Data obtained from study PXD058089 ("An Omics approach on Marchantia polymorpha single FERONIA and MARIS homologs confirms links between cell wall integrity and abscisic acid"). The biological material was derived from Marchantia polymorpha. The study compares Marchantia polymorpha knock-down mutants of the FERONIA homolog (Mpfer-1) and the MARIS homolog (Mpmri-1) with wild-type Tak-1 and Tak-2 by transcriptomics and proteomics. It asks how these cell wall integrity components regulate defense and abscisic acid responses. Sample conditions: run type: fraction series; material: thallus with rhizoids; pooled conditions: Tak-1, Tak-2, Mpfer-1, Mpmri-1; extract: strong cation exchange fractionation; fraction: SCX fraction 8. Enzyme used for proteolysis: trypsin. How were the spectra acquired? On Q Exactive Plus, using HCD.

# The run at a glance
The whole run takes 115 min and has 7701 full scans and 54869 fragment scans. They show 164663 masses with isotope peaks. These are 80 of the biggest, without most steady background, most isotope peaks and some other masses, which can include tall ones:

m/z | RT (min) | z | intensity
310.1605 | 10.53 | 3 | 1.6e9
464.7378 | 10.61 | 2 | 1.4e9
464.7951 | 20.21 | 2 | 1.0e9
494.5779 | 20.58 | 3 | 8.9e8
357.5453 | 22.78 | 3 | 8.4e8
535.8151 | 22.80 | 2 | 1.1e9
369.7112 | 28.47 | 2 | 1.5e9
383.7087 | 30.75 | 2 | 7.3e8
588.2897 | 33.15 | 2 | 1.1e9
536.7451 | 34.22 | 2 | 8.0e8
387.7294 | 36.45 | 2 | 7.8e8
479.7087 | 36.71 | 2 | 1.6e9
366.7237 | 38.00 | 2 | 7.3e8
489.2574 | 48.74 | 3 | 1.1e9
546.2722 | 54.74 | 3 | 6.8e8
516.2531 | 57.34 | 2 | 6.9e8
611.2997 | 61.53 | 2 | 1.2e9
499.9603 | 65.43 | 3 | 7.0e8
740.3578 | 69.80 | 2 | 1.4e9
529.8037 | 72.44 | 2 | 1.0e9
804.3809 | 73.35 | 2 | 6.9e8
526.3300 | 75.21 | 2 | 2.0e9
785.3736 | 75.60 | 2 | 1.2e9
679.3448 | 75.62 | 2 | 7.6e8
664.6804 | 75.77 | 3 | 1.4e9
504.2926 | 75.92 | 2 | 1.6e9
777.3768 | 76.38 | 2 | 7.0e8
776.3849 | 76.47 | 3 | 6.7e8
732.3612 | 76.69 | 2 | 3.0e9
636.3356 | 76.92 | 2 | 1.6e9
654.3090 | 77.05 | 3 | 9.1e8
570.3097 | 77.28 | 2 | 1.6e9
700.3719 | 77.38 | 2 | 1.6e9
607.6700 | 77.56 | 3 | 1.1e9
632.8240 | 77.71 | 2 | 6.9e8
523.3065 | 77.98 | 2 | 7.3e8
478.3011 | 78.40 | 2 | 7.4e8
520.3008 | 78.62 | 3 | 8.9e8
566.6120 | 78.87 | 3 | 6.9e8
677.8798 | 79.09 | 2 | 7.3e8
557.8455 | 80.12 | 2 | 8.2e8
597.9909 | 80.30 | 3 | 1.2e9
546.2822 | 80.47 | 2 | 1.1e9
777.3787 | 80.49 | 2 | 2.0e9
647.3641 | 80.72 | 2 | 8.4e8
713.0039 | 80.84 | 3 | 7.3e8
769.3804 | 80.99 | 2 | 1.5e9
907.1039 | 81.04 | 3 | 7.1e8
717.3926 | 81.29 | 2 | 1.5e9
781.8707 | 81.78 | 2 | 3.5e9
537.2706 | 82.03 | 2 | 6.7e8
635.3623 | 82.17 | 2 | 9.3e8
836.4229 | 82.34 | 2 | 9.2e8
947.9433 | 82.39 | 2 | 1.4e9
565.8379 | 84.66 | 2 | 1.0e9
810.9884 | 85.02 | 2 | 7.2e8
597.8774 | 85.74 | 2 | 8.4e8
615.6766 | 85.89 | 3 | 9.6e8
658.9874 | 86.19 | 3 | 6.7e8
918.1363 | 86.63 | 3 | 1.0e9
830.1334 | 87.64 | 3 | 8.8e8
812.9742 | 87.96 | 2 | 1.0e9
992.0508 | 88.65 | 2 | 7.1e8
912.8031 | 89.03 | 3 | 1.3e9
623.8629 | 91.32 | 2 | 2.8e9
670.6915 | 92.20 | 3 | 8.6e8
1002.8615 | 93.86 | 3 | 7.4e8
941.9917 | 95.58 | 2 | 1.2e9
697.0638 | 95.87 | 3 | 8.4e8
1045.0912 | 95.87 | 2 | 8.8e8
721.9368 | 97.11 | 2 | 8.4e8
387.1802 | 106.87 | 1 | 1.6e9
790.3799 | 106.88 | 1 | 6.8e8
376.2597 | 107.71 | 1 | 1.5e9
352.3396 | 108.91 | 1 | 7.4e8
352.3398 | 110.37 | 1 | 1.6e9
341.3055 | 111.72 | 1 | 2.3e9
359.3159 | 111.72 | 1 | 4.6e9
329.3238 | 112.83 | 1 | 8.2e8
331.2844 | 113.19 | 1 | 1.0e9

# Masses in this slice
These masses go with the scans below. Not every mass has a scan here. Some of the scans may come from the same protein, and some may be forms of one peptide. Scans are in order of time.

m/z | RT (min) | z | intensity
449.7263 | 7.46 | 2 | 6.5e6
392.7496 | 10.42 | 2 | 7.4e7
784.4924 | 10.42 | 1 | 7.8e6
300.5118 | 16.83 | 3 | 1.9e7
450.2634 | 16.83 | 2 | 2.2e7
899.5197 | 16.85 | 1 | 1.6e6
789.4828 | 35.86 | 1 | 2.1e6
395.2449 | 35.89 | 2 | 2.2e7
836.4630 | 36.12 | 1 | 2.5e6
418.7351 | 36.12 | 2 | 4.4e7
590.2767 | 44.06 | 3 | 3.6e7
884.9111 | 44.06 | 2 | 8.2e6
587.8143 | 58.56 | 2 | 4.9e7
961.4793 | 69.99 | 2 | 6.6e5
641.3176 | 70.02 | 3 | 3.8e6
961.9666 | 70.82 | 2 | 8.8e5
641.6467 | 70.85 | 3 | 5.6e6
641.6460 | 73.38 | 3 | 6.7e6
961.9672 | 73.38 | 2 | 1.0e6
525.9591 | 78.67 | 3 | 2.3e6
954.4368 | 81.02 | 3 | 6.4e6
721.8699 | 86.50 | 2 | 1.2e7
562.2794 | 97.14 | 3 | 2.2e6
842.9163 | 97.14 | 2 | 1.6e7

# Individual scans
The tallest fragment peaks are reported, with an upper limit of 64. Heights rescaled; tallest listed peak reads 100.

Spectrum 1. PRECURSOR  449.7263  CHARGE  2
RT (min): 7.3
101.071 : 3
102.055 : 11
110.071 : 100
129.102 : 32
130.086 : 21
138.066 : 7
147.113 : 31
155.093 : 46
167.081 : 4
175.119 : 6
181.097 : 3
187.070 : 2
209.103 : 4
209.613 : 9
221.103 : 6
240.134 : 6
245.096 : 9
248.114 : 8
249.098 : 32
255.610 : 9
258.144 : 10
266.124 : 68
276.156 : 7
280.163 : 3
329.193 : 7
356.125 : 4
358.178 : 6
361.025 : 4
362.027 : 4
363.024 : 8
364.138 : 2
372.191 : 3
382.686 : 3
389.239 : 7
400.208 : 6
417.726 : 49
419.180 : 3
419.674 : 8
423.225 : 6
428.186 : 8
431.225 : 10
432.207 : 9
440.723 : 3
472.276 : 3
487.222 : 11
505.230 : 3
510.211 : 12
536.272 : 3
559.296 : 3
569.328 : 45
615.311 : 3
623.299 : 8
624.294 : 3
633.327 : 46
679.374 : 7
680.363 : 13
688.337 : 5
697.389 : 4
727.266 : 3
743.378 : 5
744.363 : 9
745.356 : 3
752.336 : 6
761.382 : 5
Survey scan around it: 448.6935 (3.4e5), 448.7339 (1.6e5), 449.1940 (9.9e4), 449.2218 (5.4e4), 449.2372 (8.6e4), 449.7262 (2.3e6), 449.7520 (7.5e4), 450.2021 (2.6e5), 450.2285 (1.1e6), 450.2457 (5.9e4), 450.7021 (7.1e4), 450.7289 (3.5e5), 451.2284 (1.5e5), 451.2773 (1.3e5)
Interpreted peaks: y1 147.113; y2 276.156; y3 389.239; y4 536.272; y5 633.327; y6 761.382; b2 266.124; b4 510.211; b4²⁺ 255.610; b5 623.299; b6 752.336; y1-H2O 129.102; y1-NH3 130.086; y2-H2O 258.144; y4-CH4SO 472.276; y5-CH4SO 569.328; y5-H2O 615.311; y6-CH4SO 697.389; y6-H2O 743.378; y6-NH3 744.363; y6-H2O²⁺ 372.191; b2-H2O 248.114; b2-NH3 249.098; b5-CH4SO 559.296; b6-CH4SO 688.337; precursor-CH4SO²⁺ 417.726; precursor-H2O²⁺ 440.723; int PM[Oxidation] 245.096; int PM[Oxidation]L 358.178; int PM[Oxidation]LE 487.222; immonium Q 101.071; immonium E 102.055; immonium H 110.071
Proposed peptide: HQPM[Oxidation]LEK
Confidence: high
Source protein: Coatomer subunit gamma (AXG93_2839s1150, A0A176VDS9)

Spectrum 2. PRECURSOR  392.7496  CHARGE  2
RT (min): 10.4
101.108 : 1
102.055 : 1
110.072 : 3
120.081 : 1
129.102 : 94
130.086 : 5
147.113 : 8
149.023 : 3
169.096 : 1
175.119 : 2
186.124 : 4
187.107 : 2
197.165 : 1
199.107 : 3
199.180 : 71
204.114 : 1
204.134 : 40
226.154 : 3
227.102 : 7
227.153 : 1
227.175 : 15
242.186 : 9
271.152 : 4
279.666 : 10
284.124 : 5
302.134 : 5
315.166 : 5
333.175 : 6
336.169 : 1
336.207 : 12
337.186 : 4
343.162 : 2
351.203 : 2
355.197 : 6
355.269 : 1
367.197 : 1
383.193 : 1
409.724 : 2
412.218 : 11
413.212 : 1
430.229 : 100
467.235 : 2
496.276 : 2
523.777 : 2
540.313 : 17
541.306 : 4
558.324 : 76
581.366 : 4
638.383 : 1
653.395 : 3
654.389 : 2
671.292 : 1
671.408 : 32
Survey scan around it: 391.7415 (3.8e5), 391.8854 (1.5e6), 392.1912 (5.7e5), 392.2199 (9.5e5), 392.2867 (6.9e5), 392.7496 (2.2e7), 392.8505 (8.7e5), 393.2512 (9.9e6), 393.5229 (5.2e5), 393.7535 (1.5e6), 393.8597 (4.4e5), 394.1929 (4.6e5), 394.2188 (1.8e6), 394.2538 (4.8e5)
Interpreted peaks: y1 147.113; y2 204.134; y3 333.175; y4 430.229; y5 558.324; y5²⁺ 279.666; y6 671.408; y6²⁺ 336.207; b2 227.175; b3 355.269; b5 581.366; b6 638.383; y1-H2O 129.102; y1-NH3 130.086; y2-H2O 186.124; y2-NH3 187.107; y3-H2O 315.166; y4-H2O 412.218; y5-H2O 540.313; y5-NH3²⁺ 271.152; y6-H2O 653.395; a2 199.180; int PE-CO 199.107; int KP 226.154; int PE 227.102; int LK 242.186; int PEG 284.124; int KPE-H2O 337.186; int KPE 355.197; immonium K 101.108; immonium E 102.055
Proposed peptide: LLKPEGK
Confidence: high
Source protein: CS domain-containing protein (AXG93_2515s1150, A0A176W571)

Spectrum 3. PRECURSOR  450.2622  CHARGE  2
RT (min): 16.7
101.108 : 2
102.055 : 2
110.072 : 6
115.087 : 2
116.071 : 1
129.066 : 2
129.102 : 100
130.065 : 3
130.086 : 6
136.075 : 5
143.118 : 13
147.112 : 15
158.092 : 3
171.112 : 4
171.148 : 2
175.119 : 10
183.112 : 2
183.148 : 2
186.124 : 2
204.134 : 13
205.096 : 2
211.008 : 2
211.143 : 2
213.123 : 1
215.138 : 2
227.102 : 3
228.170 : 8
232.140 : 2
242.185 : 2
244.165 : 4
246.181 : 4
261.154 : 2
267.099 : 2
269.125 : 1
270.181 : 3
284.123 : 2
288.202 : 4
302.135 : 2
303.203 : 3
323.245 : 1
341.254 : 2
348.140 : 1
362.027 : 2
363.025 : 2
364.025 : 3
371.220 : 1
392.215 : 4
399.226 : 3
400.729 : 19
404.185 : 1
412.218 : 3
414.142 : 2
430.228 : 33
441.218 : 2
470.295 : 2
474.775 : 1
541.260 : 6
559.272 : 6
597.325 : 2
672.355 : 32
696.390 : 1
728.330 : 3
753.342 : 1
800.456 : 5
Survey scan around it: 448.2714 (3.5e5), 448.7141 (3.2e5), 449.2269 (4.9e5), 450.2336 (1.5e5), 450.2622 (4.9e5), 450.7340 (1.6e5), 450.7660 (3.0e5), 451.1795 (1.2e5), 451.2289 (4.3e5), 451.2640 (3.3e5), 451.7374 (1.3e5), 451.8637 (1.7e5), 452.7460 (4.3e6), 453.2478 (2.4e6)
Interpreted peaks: y1 147.112; y2 204.134; y4 430.228; y5 559.272; y6 672.355; y7 800.456; y7²⁺ 400.729; b2 228.170; b3 341.254; b4 470.295; b6 696.390; y1-H2O 129.102; y1-NH3 130.086; y2-H2O 186.124; y4-H2O 412.218; y5-H2O 541.260; y7-NH3²⁺ 392.215; b2-NH3 211.143; b3-H2O 323.245; int EP 227.102; int KL 242.185; int PEG 284.123; immonium K 101.108; immonium E 102.055
Proposed peptide: VKLEPEGK
Confidence: high
Source protein: CS domain-containing protein (AXG93_2515s1150, A0A176W571)

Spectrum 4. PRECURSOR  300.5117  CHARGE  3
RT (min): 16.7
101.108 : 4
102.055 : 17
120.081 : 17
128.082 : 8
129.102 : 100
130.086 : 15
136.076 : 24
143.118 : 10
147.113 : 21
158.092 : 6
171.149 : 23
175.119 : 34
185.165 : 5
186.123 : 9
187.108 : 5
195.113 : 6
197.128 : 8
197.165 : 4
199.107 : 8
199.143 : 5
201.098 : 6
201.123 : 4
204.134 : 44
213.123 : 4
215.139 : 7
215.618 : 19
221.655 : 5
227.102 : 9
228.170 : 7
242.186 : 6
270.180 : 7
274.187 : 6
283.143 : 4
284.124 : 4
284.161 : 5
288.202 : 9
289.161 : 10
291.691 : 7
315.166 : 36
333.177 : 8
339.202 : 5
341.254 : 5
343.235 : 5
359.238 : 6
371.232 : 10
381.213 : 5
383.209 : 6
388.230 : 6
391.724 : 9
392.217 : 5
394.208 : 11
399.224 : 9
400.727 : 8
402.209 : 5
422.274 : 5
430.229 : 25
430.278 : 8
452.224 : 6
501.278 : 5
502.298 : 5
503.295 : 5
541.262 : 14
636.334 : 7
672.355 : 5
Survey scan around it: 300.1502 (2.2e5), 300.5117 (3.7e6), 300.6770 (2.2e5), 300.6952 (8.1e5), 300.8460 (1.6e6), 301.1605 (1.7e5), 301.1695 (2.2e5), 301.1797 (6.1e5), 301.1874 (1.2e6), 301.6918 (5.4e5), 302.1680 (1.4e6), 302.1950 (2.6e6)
The same neutral mass as scan 3, in a different charge state and at about the same time. Recurring here: that scan's b2, b3, y1, y2, y4, y6 and y7²⁺.
Interpreted peaks: y1 147.113; y2 204.134; y3 333.177; y4 430.229; y4²⁺ 215.618; y6 672.355; y7²⁺ 400.727; b2 228.170; b3 341.254; y1-H2O 129.102; y1-NH3 130.086; y2-H2O 186.123; y2-NH3 187.108; y3-H2O 315.166; y5-H2O 541.262; y7-H2O²⁺ 391.724; y7-NH3²⁺ 392.217; int PEG 284.124; immonium K 101.108; immonium E 102.055
Proposed peptide: VKLEPEGK
Confidence: high
Source protein: CS domain-containing protein (AXG93_2515s1150, A0A176W571)

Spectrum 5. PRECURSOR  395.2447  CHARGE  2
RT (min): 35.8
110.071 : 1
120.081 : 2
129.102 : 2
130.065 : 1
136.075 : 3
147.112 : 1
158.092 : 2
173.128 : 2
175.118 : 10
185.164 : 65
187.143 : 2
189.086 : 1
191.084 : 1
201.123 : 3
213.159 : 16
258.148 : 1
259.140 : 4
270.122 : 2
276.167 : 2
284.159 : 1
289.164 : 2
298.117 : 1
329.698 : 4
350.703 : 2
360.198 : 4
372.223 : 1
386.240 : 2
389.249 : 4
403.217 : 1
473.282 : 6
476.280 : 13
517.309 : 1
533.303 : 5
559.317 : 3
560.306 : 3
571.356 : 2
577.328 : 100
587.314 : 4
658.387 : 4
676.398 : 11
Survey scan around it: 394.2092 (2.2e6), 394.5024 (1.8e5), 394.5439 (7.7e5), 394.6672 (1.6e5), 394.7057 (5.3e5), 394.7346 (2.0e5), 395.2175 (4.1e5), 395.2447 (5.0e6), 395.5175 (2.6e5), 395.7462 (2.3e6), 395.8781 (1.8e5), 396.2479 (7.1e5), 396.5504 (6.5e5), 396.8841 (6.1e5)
Interpreted peaks: y1 175.118; y2 276.167; y3 389.249; y4 476.280; y5 577.328; y6 676.398; b2 213.159; y1-NH3 158.092; y2-NH3 259.140; y3-NH3 372.223; y5-H2O 559.317; y5-NH3 560.306; y6-H2O 658.387; y6-H2O²⁺ 329.698; a2 185.164; precursor-H2O²⁺ 386.240; int VT-CO 173.128; int TS 189.086; int VT 201.123; int TSLT 403.217
Proposed peptide: LVTSLTR
Confidence: high
Source protein: Coatomer subunit gamma (AXG93_2839s1150, A0A176VDS9)

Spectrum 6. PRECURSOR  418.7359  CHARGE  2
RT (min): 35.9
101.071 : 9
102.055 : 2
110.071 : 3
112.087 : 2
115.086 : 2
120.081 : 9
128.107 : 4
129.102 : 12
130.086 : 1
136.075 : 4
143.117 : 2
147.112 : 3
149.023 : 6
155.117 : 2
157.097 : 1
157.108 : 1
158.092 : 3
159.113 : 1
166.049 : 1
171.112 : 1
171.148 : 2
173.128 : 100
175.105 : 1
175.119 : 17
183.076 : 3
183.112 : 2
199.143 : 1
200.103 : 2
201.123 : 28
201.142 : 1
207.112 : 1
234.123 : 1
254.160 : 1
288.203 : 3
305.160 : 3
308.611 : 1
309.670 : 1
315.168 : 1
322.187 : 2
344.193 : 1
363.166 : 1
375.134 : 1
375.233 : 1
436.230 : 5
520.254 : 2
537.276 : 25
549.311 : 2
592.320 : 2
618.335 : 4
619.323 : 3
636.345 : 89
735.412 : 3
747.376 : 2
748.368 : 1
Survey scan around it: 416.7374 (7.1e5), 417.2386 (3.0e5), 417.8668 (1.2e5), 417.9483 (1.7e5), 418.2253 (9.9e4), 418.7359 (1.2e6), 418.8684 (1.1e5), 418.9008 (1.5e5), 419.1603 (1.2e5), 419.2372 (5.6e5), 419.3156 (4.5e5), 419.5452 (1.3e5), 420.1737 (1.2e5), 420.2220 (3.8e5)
Interpreted peaks: y1 175.119; y2 322.187; y3 436.230; y4 537.276; y5 636.345; y6 735.412; b2 201.123; y1-H2O 157.108; y1-NH3 158.092; y2-NH3 305.160; y4-NH3 520.254; y5-H2O 618.335; y5-NH3 619.323; y5-H2O²⁺ 309.670; b2-H2O 183.112; a2 173.128; int VV-CO 171.148; int VV 199.143; int VTN 315.168; int TNF 363.166; immonium R-NH3 112.087; immonium F 120.081
Proposed peptide: TVVTNFR
Confidence: high
Source protein: Coatomer subunit gamma (AXG93_2839s1150, A0A176VDS9)

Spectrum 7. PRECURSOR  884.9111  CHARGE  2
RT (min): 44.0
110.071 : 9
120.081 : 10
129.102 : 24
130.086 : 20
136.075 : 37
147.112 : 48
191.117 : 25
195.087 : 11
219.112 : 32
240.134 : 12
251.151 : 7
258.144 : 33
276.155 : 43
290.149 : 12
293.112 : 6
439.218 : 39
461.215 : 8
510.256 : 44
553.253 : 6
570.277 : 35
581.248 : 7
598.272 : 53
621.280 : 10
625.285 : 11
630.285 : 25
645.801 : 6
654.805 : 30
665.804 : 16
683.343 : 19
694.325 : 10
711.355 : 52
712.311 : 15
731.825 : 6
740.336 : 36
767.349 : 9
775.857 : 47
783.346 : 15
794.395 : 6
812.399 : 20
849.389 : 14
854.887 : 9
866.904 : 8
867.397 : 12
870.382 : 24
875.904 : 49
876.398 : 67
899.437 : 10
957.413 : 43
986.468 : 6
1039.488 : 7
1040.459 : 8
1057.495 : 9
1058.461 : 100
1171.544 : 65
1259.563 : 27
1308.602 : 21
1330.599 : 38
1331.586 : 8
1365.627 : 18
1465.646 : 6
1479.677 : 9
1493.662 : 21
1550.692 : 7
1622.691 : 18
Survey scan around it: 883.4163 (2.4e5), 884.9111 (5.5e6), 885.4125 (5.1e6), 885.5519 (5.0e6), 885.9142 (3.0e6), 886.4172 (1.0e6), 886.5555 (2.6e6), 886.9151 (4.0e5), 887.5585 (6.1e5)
Interpreted peaks: y1 147.112; y2 276.155; y3 439.218; y4 510.256; y5 625.285; y6 712.311; y7 783.346; y8 870.382; y9 957.413; y10 1058.461; y11 1171.544; y12 1308.602; y12²⁺ 654.805; y13 1365.627; y14 1479.677; y14²⁺ 740.336; y15 1550.692; y15²⁺ 775.857; y16²⁺ 849.389; b2 219.112; b3 290.149; b5 461.215; b6 598.272; b7 711.355; b8 812.399; b9 899.437; b10 986.468; b11 1057.495; b13 1259.563; b13²⁺ 630.285; b14 1330.599; b14²⁺ 665.804; b15 1493.662; b16 1622.691; y1-H2O 129.102; y1-NH3 130.086; y2-H2O 258.144; y12-H2O²⁺ 645.801; y14-NH3²⁺ 731.825; y15-NH3²⁺ 767.349; b6-NH3 581.248; b7-NH3 694.325; b8-H2O 794.395; b11-H2O 1039.488; b13-H2O²⁺ 621.280; a2 191.117; a6 570.277; precursor-H2O²⁺ 875.904; precursor-NH3²⁺ 876.398; int GH 195.087; int HL 251.151; int YE 293.112; immonium H 110.071; immonium F 120.081; immonium Y 136.075
Proposed peptide: AFANGHLTSSASDAYEK
Confidence: high
Source protein: Coatomer subunit gamma (AXG93_2839s1150, A0A176VDS9)

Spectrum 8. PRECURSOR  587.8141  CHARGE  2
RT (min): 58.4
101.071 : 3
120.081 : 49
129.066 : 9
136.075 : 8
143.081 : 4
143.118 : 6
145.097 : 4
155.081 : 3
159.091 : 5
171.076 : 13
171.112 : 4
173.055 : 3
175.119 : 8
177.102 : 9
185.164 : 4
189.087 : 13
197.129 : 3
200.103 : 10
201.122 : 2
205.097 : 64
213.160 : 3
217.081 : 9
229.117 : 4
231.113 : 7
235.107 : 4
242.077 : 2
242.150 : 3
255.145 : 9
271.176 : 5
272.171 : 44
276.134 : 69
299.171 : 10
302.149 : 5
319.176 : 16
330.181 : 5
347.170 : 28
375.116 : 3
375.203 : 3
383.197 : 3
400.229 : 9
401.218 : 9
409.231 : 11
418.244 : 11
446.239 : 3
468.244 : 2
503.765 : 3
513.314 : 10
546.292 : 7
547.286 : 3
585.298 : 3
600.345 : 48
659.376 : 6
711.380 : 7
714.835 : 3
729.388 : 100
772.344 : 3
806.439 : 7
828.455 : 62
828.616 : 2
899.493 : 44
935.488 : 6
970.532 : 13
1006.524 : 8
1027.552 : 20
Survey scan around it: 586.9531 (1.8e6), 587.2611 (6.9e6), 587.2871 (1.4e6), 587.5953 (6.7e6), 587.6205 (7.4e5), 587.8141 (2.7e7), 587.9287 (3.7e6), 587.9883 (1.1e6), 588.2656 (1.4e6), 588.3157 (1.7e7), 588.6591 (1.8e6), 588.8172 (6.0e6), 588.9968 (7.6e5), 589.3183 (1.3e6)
Interpreted peaks: y1 175.119; y2 272.171; y3 400.229; y4 513.314; y5 600.345; y6 729.388; y7 828.455; y8 899.493; y9 970.532; y10 1027.552; b2 205.097; b3 276.134; b4 347.170; b5 446.239; y2-NH3 255.145; y6-H2O 711.380; a2 177.102; a4 319.176; a5 418.244; int GA 129.066; int AA 143.081; int AV-CO 143.118; int AV 171.112; int ES-CO 189.087; int GAA 200.103; int SL 201.122; int ES 217.081; int VE 229.117; int LQ 242.150; int GAAV 299.171; immonium Q 101.071; immonium F 120.081
Proposed peptide: FGAAVESLQPR
Confidence: high
Source protein: Coatomer subunit gamma (AXG93_2839s1150, A0A176VDS9)

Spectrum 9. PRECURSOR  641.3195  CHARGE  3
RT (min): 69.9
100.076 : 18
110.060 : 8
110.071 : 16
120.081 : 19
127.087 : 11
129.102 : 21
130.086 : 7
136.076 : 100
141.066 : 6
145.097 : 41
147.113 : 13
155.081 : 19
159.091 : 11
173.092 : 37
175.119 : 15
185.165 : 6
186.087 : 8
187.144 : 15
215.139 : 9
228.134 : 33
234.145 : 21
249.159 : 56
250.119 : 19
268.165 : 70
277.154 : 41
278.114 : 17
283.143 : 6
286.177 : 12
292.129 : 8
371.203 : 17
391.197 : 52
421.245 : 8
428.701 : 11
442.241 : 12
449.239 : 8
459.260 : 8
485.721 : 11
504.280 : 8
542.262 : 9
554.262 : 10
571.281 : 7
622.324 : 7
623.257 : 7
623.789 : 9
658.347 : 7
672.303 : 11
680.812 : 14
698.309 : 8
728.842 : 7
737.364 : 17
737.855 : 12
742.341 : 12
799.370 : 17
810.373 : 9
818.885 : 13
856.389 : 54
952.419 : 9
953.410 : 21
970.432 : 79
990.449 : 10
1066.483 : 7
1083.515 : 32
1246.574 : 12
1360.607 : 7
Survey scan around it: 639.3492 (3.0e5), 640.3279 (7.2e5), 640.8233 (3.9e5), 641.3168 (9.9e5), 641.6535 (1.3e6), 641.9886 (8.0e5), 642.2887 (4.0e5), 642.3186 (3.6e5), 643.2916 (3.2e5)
Interpreted peaks: y1 147.113; y2 234.145; y3 371.203; y4 442.241; y5 571.281; y7 742.341; y8 799.370; y9 856.389; y9²⁺ 428.701; y10 970.432; y10²⁺ 485.721; y11 1083.515; y11²⁺ 542.262; y12 1246.574; y12²⁺ 623.789; y13²⁺ 680.812; y14²⁺ 737.364; y15²⁺ 818.885; b2 173.092; b3 286.177; b4 449.239; y1-H2O 129.102; y1-NH3 130.086; y5-NH3 554.262; y10-H2O 952.419; y10-NH3 953.410; y11-NH3 1066.483; y13-NH3²⁺ 672.303; y14-NH3²⁺ 728.842; y15-NH3²⁺ 810.373; b2-H2O 155.081; b3-H2O 268.165; a2 145.097; a4 421.245; int TL-CO 187.144; int TL 215.139; int LN 228.134; int LY-CO 249.159; int NY-CO 250.119; int LY 277.154; int NY 278.114; int YLN 391.197; int LYLN 504.280; immonium H 110.071; immonium Y 136.076
Proposed peptide: ATLYLNYLNGGGNEAHSK
Confidence: high
Source protein: Coatomer subunit gamma (AXG93_2839s1150, A0A176VDS9)

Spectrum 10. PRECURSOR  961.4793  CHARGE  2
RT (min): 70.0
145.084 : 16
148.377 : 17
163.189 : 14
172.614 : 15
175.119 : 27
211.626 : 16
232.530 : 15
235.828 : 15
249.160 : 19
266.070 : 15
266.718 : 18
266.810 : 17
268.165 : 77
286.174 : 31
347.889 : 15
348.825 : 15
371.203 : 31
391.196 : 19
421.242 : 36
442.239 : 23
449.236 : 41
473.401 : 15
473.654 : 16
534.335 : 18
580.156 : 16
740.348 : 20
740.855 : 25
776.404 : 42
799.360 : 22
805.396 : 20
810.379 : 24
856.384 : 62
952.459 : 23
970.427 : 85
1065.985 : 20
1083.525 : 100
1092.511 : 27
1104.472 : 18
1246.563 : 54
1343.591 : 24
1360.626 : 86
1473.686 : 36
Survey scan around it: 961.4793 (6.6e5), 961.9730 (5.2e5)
Same neutral mass as scan 9, at another charge and at about the same time. Shared peaks include scan 9's b4, y3, y4, y8, y9, y10, y11 and y12.
Interpreted peaks: y3 371.203; y4 442.239; y8 799.360; y9 856.384; y10 970.427; y11 1083.525; y12 1246.563; y13 1360.626; y14 1473.686; b3 286.174; b4 449.236; y13-NH3 1343.591; y15-NH3²⁺ 810.379; b3-H2O 268.165; a4 421.242; precursor-H2O²⁺ 952.459; int YLN 391.196
Proposed peptide: ATLYLNYLNGGGNEAHSK
Confidence: fairly high
Source protein: Coatomer subunit gamma (AXG93_2839s1150, A0A176VDS9)

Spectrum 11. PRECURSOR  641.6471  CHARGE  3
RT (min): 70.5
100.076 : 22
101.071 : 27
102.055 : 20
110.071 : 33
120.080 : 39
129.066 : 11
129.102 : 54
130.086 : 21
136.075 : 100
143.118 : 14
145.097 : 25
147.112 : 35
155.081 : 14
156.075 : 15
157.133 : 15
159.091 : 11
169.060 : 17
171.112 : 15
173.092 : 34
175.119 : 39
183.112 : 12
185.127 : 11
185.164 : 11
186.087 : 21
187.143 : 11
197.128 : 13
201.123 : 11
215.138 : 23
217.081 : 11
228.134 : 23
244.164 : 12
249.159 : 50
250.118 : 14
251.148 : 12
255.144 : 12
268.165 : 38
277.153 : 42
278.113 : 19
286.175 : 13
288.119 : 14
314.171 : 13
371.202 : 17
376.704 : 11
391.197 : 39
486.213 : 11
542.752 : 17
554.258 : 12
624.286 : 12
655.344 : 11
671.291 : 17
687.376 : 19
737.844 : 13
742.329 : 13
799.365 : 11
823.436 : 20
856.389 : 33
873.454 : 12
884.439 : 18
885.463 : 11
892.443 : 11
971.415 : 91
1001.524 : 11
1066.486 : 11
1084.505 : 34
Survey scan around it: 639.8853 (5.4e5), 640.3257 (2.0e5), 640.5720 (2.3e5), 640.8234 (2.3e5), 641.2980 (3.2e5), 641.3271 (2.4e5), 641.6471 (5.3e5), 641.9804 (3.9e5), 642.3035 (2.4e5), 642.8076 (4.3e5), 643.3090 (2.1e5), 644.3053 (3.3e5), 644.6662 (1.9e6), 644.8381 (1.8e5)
Against scan 10, the neutral mass is about 0.98 Da heavier. Shared peaks include that scan's b3, y3, y8 and y9. Shifted by that mass: that scan's y10 to 971.415, y11 to 1084.505.
Interpreted peaks: y1 147.112; y3 371.202; y8 799.365; y9 856.389; y10 971.415; y10²⁺ 486.213; y11 1084.505; y11²⁺ 542.752; y12²⁺ 624.286; y14²⁺ 737.844; b2 173.092; b3 286.175; y1-H2O 129.102; y1-NH3 130.086; y5-NH3 554.258; y11-H2O 1066.486; b2-H2O 155.081; b3-H2O 268.165; a2 145.097; int TL-CO 187.143; int TL-H2O 197.128; int TL 215.138; int LN 228.134; int LY-CO 249.159; int NY-CO 250.118; int LY 277.153; int NY 278.113; int YLN 391.197; immonium E 102.055; immonium H 110.071; immonium Y 136.075
Proposed peptide: ATLYLNYLN[Deamidated]GGGNEAHSK
Confidence: high
Source protein: Coatomer subunit gamma (AXG93_2839s1150, A0A176VDS9)

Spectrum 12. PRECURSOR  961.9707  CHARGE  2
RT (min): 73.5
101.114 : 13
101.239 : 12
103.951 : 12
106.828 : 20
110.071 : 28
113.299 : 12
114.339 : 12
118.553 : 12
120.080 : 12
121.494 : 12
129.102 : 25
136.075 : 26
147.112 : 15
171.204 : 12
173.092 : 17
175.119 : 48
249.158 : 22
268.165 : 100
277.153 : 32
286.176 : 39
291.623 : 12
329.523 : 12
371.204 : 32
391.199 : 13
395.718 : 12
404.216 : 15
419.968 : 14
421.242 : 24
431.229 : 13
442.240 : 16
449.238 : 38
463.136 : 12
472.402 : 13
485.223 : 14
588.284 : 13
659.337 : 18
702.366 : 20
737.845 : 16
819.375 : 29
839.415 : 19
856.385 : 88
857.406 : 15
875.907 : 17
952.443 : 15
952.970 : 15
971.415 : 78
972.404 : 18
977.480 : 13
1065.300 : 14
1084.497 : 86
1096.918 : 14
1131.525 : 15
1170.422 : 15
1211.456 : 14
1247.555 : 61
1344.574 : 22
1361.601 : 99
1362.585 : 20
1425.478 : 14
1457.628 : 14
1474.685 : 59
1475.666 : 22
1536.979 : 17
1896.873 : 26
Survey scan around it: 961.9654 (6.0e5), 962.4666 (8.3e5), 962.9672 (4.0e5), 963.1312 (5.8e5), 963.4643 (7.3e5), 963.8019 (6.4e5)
The same neutral mass as scan 11, in a different charge state, but 3 min later. Recurring here: scan 11's b2, b3, y1, y3, y9, y10, y11 and y14²⁺.
Interpreted peaks: y1 147.112; y3 371.204; y4 442.240; y9 856.385; y10 971.415; y11 1084.497; y12 1247.555; y13 1361.601; y14 1474.685; y14²⁺ 737.845; y15²⁺ 819.375; y16²⁺ 875.907; b2 173.092; b3 286.176; b4 449.238; b7 839.415; y1-H2O 129.102; y13-NH3 1344.574; b3-H2O 268.165; b4-H2O 431.229; b6-NH3 659.337; a4 421.242; precursor-H2O²⁺ 952.970; int LY-CO 249.158; int LY 277.153; immonium H 110.071; immonium Y 136.075
Proposed peptide: ATLYLNYLN[Deamidated]GGGNEAHSK
Confidence: fairly high
Source protein: Coatomer subunit gamma (AXG93_2839s1150, A0A176VDS9)

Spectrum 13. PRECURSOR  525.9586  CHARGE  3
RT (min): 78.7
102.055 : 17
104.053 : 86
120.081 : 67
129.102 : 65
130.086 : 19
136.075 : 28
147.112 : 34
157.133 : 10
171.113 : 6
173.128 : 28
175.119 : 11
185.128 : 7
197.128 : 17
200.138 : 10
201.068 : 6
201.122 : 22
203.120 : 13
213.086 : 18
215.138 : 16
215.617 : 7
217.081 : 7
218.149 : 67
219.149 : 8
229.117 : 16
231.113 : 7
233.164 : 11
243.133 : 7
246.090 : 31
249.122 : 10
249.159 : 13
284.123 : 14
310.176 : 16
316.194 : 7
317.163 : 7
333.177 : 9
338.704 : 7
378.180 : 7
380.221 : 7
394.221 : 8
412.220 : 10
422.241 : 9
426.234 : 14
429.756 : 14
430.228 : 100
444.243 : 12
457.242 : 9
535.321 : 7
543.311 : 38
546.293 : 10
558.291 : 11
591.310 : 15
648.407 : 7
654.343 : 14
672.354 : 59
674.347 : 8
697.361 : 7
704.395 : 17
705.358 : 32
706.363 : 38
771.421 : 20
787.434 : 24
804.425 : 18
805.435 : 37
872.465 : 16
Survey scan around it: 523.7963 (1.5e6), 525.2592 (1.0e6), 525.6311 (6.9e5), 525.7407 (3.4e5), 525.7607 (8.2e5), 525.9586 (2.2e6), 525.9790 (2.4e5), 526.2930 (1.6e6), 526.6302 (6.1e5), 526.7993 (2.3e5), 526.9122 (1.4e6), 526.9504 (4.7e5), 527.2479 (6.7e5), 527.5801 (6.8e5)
Interpreted peaks: y1 147.112; y2 218.149; y3 333.177; y4 430.228; y4²⁺ 215.617; y5 543.311; y6 672.354; y7 771.421; y8 872.465; b2 217.081; b4 444.243; b5 591.310; b6 704.395; b7 805.435; y1-H2O 129.102; y1-NH3 130.086; y2-H2O 200.138; y2-NH3 201.122; y4-H2O 412.220; y6-H2O 654.343; b4-H2O 426.234; b7-H2O 787.434; b7-H2O²⁺ 394.221; int LT-H2O 197.128; int PD 213.086; int LT 215.138; int VE 229.117; int EL 243.133; int PDA 284.123; immonium E 102.055; immonium F 120.081
Proposed peptide: TDKVFLTVELPDAK
Confidence: high
Source protein: CS domain-containing protein (AXG93_2515s1150, A0A176W571)

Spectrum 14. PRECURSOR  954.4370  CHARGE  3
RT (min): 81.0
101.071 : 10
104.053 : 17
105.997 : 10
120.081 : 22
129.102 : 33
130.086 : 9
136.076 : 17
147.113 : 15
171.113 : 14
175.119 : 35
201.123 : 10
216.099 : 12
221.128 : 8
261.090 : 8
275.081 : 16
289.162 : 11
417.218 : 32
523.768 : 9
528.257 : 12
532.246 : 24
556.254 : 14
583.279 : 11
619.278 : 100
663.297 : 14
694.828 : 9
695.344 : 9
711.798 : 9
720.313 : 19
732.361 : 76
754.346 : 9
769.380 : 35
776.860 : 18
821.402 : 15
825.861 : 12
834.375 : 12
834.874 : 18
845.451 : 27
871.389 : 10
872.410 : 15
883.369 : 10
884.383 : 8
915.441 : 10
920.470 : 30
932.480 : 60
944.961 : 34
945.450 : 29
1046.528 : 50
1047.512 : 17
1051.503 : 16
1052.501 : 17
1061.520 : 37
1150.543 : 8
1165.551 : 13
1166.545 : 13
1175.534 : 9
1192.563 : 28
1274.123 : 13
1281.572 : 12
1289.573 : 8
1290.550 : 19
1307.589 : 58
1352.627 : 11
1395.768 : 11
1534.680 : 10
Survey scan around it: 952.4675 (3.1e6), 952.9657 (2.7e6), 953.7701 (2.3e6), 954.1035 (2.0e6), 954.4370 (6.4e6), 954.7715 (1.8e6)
Interpreted peaks: y1 175.119; y2 289.162; y3 417.218; y4 532.246; y5 619.278; y6 732.361; y7 845.451; y8 932.480; y9 1061.520; y10 1192.563; y11 1307.589; b2 171.113; b5 556.254; b8 821.402; b9 920.470; b10 1051.503; b11 1165.551; b11²⁺ 583.279; b12²⁺ 663.297; b13²⁺ 720.313; b14²⁺ 776.860; b15²⁺ 834.375; y8-NH3 915.441; y10-NH3 1175.534; y11-H2O 1289.573; y11-NH3 1290.550; b13-NH3²⁺ 711.798; b14-H2O 1534.680; b15-NH3²⁺ 825.861; a5 528.257; int SL 201.123; int ME 261.090; int NC[Carbamidomethyl] 275.081; immonium Q 101.071; immonium M 104.053; b15²⁺ isotope 834.874; b10 isotope 1052.501; b11 isotope 1166.545
Proposed peptide: VAM[Oxidation]THPPAVMNC[Carbamidomethyl]NIDMESLISDQNR via the M+2 peak
Confidence: fairly high
Runners-up: VAMTH[Oxidation]PPAVMNC[Carbamidomethyl]NIDMESLISDQNR via the M+2 peak, very low
Positional isomers that this scan does not fully resolve.
Source protein: Coatomer subunit gamma (AXG93_2839s1150, A0A176VDS9)

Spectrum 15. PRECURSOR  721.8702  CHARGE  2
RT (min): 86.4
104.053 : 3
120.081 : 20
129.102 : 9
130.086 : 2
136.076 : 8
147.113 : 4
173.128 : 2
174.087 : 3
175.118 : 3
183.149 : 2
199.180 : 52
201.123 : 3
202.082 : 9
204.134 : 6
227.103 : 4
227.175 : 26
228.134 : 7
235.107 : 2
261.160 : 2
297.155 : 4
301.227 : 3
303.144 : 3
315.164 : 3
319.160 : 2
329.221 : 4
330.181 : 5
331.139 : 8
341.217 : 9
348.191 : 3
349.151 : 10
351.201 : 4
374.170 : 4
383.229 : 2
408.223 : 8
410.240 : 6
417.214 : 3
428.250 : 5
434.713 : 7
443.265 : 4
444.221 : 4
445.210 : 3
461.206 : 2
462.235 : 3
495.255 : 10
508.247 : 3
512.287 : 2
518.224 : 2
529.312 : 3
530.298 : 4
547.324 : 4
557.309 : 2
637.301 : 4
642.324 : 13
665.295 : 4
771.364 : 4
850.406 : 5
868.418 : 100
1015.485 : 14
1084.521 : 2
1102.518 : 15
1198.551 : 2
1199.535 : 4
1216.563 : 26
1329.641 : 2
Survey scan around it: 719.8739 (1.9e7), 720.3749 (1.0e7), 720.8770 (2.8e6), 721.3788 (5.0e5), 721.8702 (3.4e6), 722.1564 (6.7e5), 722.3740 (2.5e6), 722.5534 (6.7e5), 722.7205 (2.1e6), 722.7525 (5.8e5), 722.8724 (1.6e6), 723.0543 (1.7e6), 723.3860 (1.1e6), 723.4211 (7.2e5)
Interpreted peaks: y1 147.113; y2 204.134; y3 351.201; y4 408.223; y5 495.255; y6 642.324; y7 771.364; y8 868.418; y8²⁺ 434.713; y9 1015.485; y9²⁺ 508.247; y10 1102.518; y11 1216.563; y12 1329.641; b2 227.175; b3 341.217; b4 428.250; y1-H2O 129.102; y1-NH3 130.086; y8-H2O 850.406; y11-H2O 1198.551; y11-NH3 1199.535; b4-H2O 410.240; b5-H2O 557.309; a2 199.180; int NS-CO 174.087; int NS 202.082; int PE 227.103; int LN 228.134; int SF 235.107; int LNS-H2O 297.155; int LNS 315.164; int NSF-H2O 331.139; int NSF 349.151; int FPE 374.170; int SFPE 461.206; int LNSF 462.235; int PEFSG 518.224; int PEFSGF 665.295; immonium F 120.081
Proposed peptide: LLNSFPEFSGFGK
Confidence: high
Source protein: Coatomer subunit gamma (AXG93_2839s1150, A0A176VDS9)

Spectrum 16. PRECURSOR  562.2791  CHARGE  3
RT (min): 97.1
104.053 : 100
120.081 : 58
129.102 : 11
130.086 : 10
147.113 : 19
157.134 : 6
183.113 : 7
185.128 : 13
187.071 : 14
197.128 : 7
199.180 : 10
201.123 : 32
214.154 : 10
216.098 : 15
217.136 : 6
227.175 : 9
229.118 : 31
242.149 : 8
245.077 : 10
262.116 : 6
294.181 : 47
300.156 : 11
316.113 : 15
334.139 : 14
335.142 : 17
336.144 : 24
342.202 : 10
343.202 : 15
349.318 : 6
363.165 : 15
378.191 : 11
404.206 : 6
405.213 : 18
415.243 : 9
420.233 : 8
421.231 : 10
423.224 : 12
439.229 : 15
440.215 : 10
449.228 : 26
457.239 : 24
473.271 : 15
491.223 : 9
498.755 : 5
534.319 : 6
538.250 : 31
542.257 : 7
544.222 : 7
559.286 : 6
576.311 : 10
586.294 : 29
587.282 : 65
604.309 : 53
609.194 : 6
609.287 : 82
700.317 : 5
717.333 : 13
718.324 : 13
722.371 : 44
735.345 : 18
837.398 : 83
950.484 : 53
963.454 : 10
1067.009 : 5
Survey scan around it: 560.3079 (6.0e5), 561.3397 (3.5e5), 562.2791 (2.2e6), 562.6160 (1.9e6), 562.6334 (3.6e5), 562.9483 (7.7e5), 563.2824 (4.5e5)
Interpreted peaks: y1 147.113; y2 294.181; y3 423.224; y4 538.250; y5 609.287; y6 722.371; y7 837.398; y8 950.484; b2 242.149; b4 457.239; b5 604.309; b6 735.345; b8 963.454; y1-H2O 129.102; y1-NH3 130.086; y3-H2O 405.213; b4-H2O 439.229; b4-NH3 440.215; b5-H2O 586.294; b5-NH3 587.282; b6-H2O 717.333; b6-NH3 718.324; a2 214.154; a5 576.311; int IA-CO 157.134; int IA 185.128; int AD 187.071; int LD-CO 201.123; int TN 216.098; int LD 229.118; int DE 245.077; int DIA 300.156; int ADE 316.113; int LDI 342.202; int TNF 363.165; immonium M 104.053; immonium F 120.081
Proposed peptide: QITNFMLDIADEFK
Confidence: high
Source protein: Coatomer subunit gamma (AXG93_2839s1150, A0A176VDS9)

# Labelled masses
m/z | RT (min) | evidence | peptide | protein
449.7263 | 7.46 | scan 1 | HQPM[Oxidation]LEK | Coatomer subunit gamma (A0A176VDS9)
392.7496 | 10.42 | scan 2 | LLKPEGK | CS domain-containing protein (A0A176W571)
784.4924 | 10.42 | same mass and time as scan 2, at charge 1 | LLKPEGK | CS domain-containing protein (A0A176W571)
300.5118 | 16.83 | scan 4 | VKLEPEGK | CS domain-containing protein (A0A176W571)
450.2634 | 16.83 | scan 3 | VKLEPEGK | CS domain-containing protein (A0A176W571)
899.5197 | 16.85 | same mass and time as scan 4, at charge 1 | VKLEPEGK | CS domain-containing protein (A0A176W571)
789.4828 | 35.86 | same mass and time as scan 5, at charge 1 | LVTSLTR | Coatomer subunit gamma (A0A176VDS9)
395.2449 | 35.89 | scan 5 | LVTSLTR | Coatomer subunit gamma (A0A176VDS9)
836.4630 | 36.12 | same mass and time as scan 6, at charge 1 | TVVTNFR | Coatomer subunit gamma (A0A176VDS9)
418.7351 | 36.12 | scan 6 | TVVTNFR | Coatomer subunit gamma (A0A176VDS9)
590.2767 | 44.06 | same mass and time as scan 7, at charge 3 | AFANGHLTSSASDAYEK | Coatomer subunit gamma (A0A176VDS9)
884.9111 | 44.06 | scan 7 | AFANGHLTSSASDAYEK | Coatomer subunit gamma (A0A176VDS9)
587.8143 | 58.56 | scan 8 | FGAAVESLQPR | Coatomer subunit gamma (A0A176VDS9)
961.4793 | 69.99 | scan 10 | ATLYLNYLNGGGNEAHSK | Coatomer subunit gamma (A0A176VDS9)
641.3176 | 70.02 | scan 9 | ATLYLNYLNGGGNEAHSK | Coatomer subunit gamma (A0A176VDS9)
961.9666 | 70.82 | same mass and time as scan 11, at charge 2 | ATLYLNYLN[Deamidated]GGGNEAHSK | Coatomer subunit gamma (A0A176VDS9)
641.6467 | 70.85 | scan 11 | ATLYLNYLN[Deamidated]GGGNEAHSK | Coatomer subunit gamma (A0A176VDS9)
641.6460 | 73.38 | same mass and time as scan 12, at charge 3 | ATLYLNYLN[Deamidated]GGGNEAHSK | Coatomer subunit gamma (A0A176VDS9)
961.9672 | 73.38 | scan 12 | ATLYLNYLN[Deamidated]GGGNEAHSK | Coatomer subunit gamma (A0A176VDS9)
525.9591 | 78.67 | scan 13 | TDKVFLTVELPDAK | CS domain-containing protein (A0A176W571)
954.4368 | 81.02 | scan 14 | VAM[Oxidation]THPPAVMNC[Carbamidomethyl]NIDMESLISDQNR via the M+2 peak (site uncertain) | Coatomer subunit gamma (A0A176VDS9)
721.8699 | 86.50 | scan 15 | LLNSFPEFSGFGK | Coatomer subunit gamma (A0A176VDS9)
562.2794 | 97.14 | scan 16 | QITNFMLDIADEFK | Coatomer subunit gamma (A0A176VDS9)
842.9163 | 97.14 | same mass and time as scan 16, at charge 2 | QITNFMLDIADEFK | Coatomer subunit gamma (A0A176VDS9)

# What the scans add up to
- Scans 1, 5, 6, 7, 8, 9, 10, 11, 12, 14, 15 and 16: 9 peptides of Coatomer subunit gamma (AXG93_2839s1150, A0A176VDS9). These scans cover residues 218-224, 321-345, 370-383, 505-515, 535-552, 591-597, 613-642 and 780-786 of its 891 residues.
- Scans 2, 3, 4 and 13: 3 peptides of CS domain-containing protein (AXG93_2515s1150, A0A176W571). These scans cover residues 14-27, 31-38 and 91-97 of its 254 residues.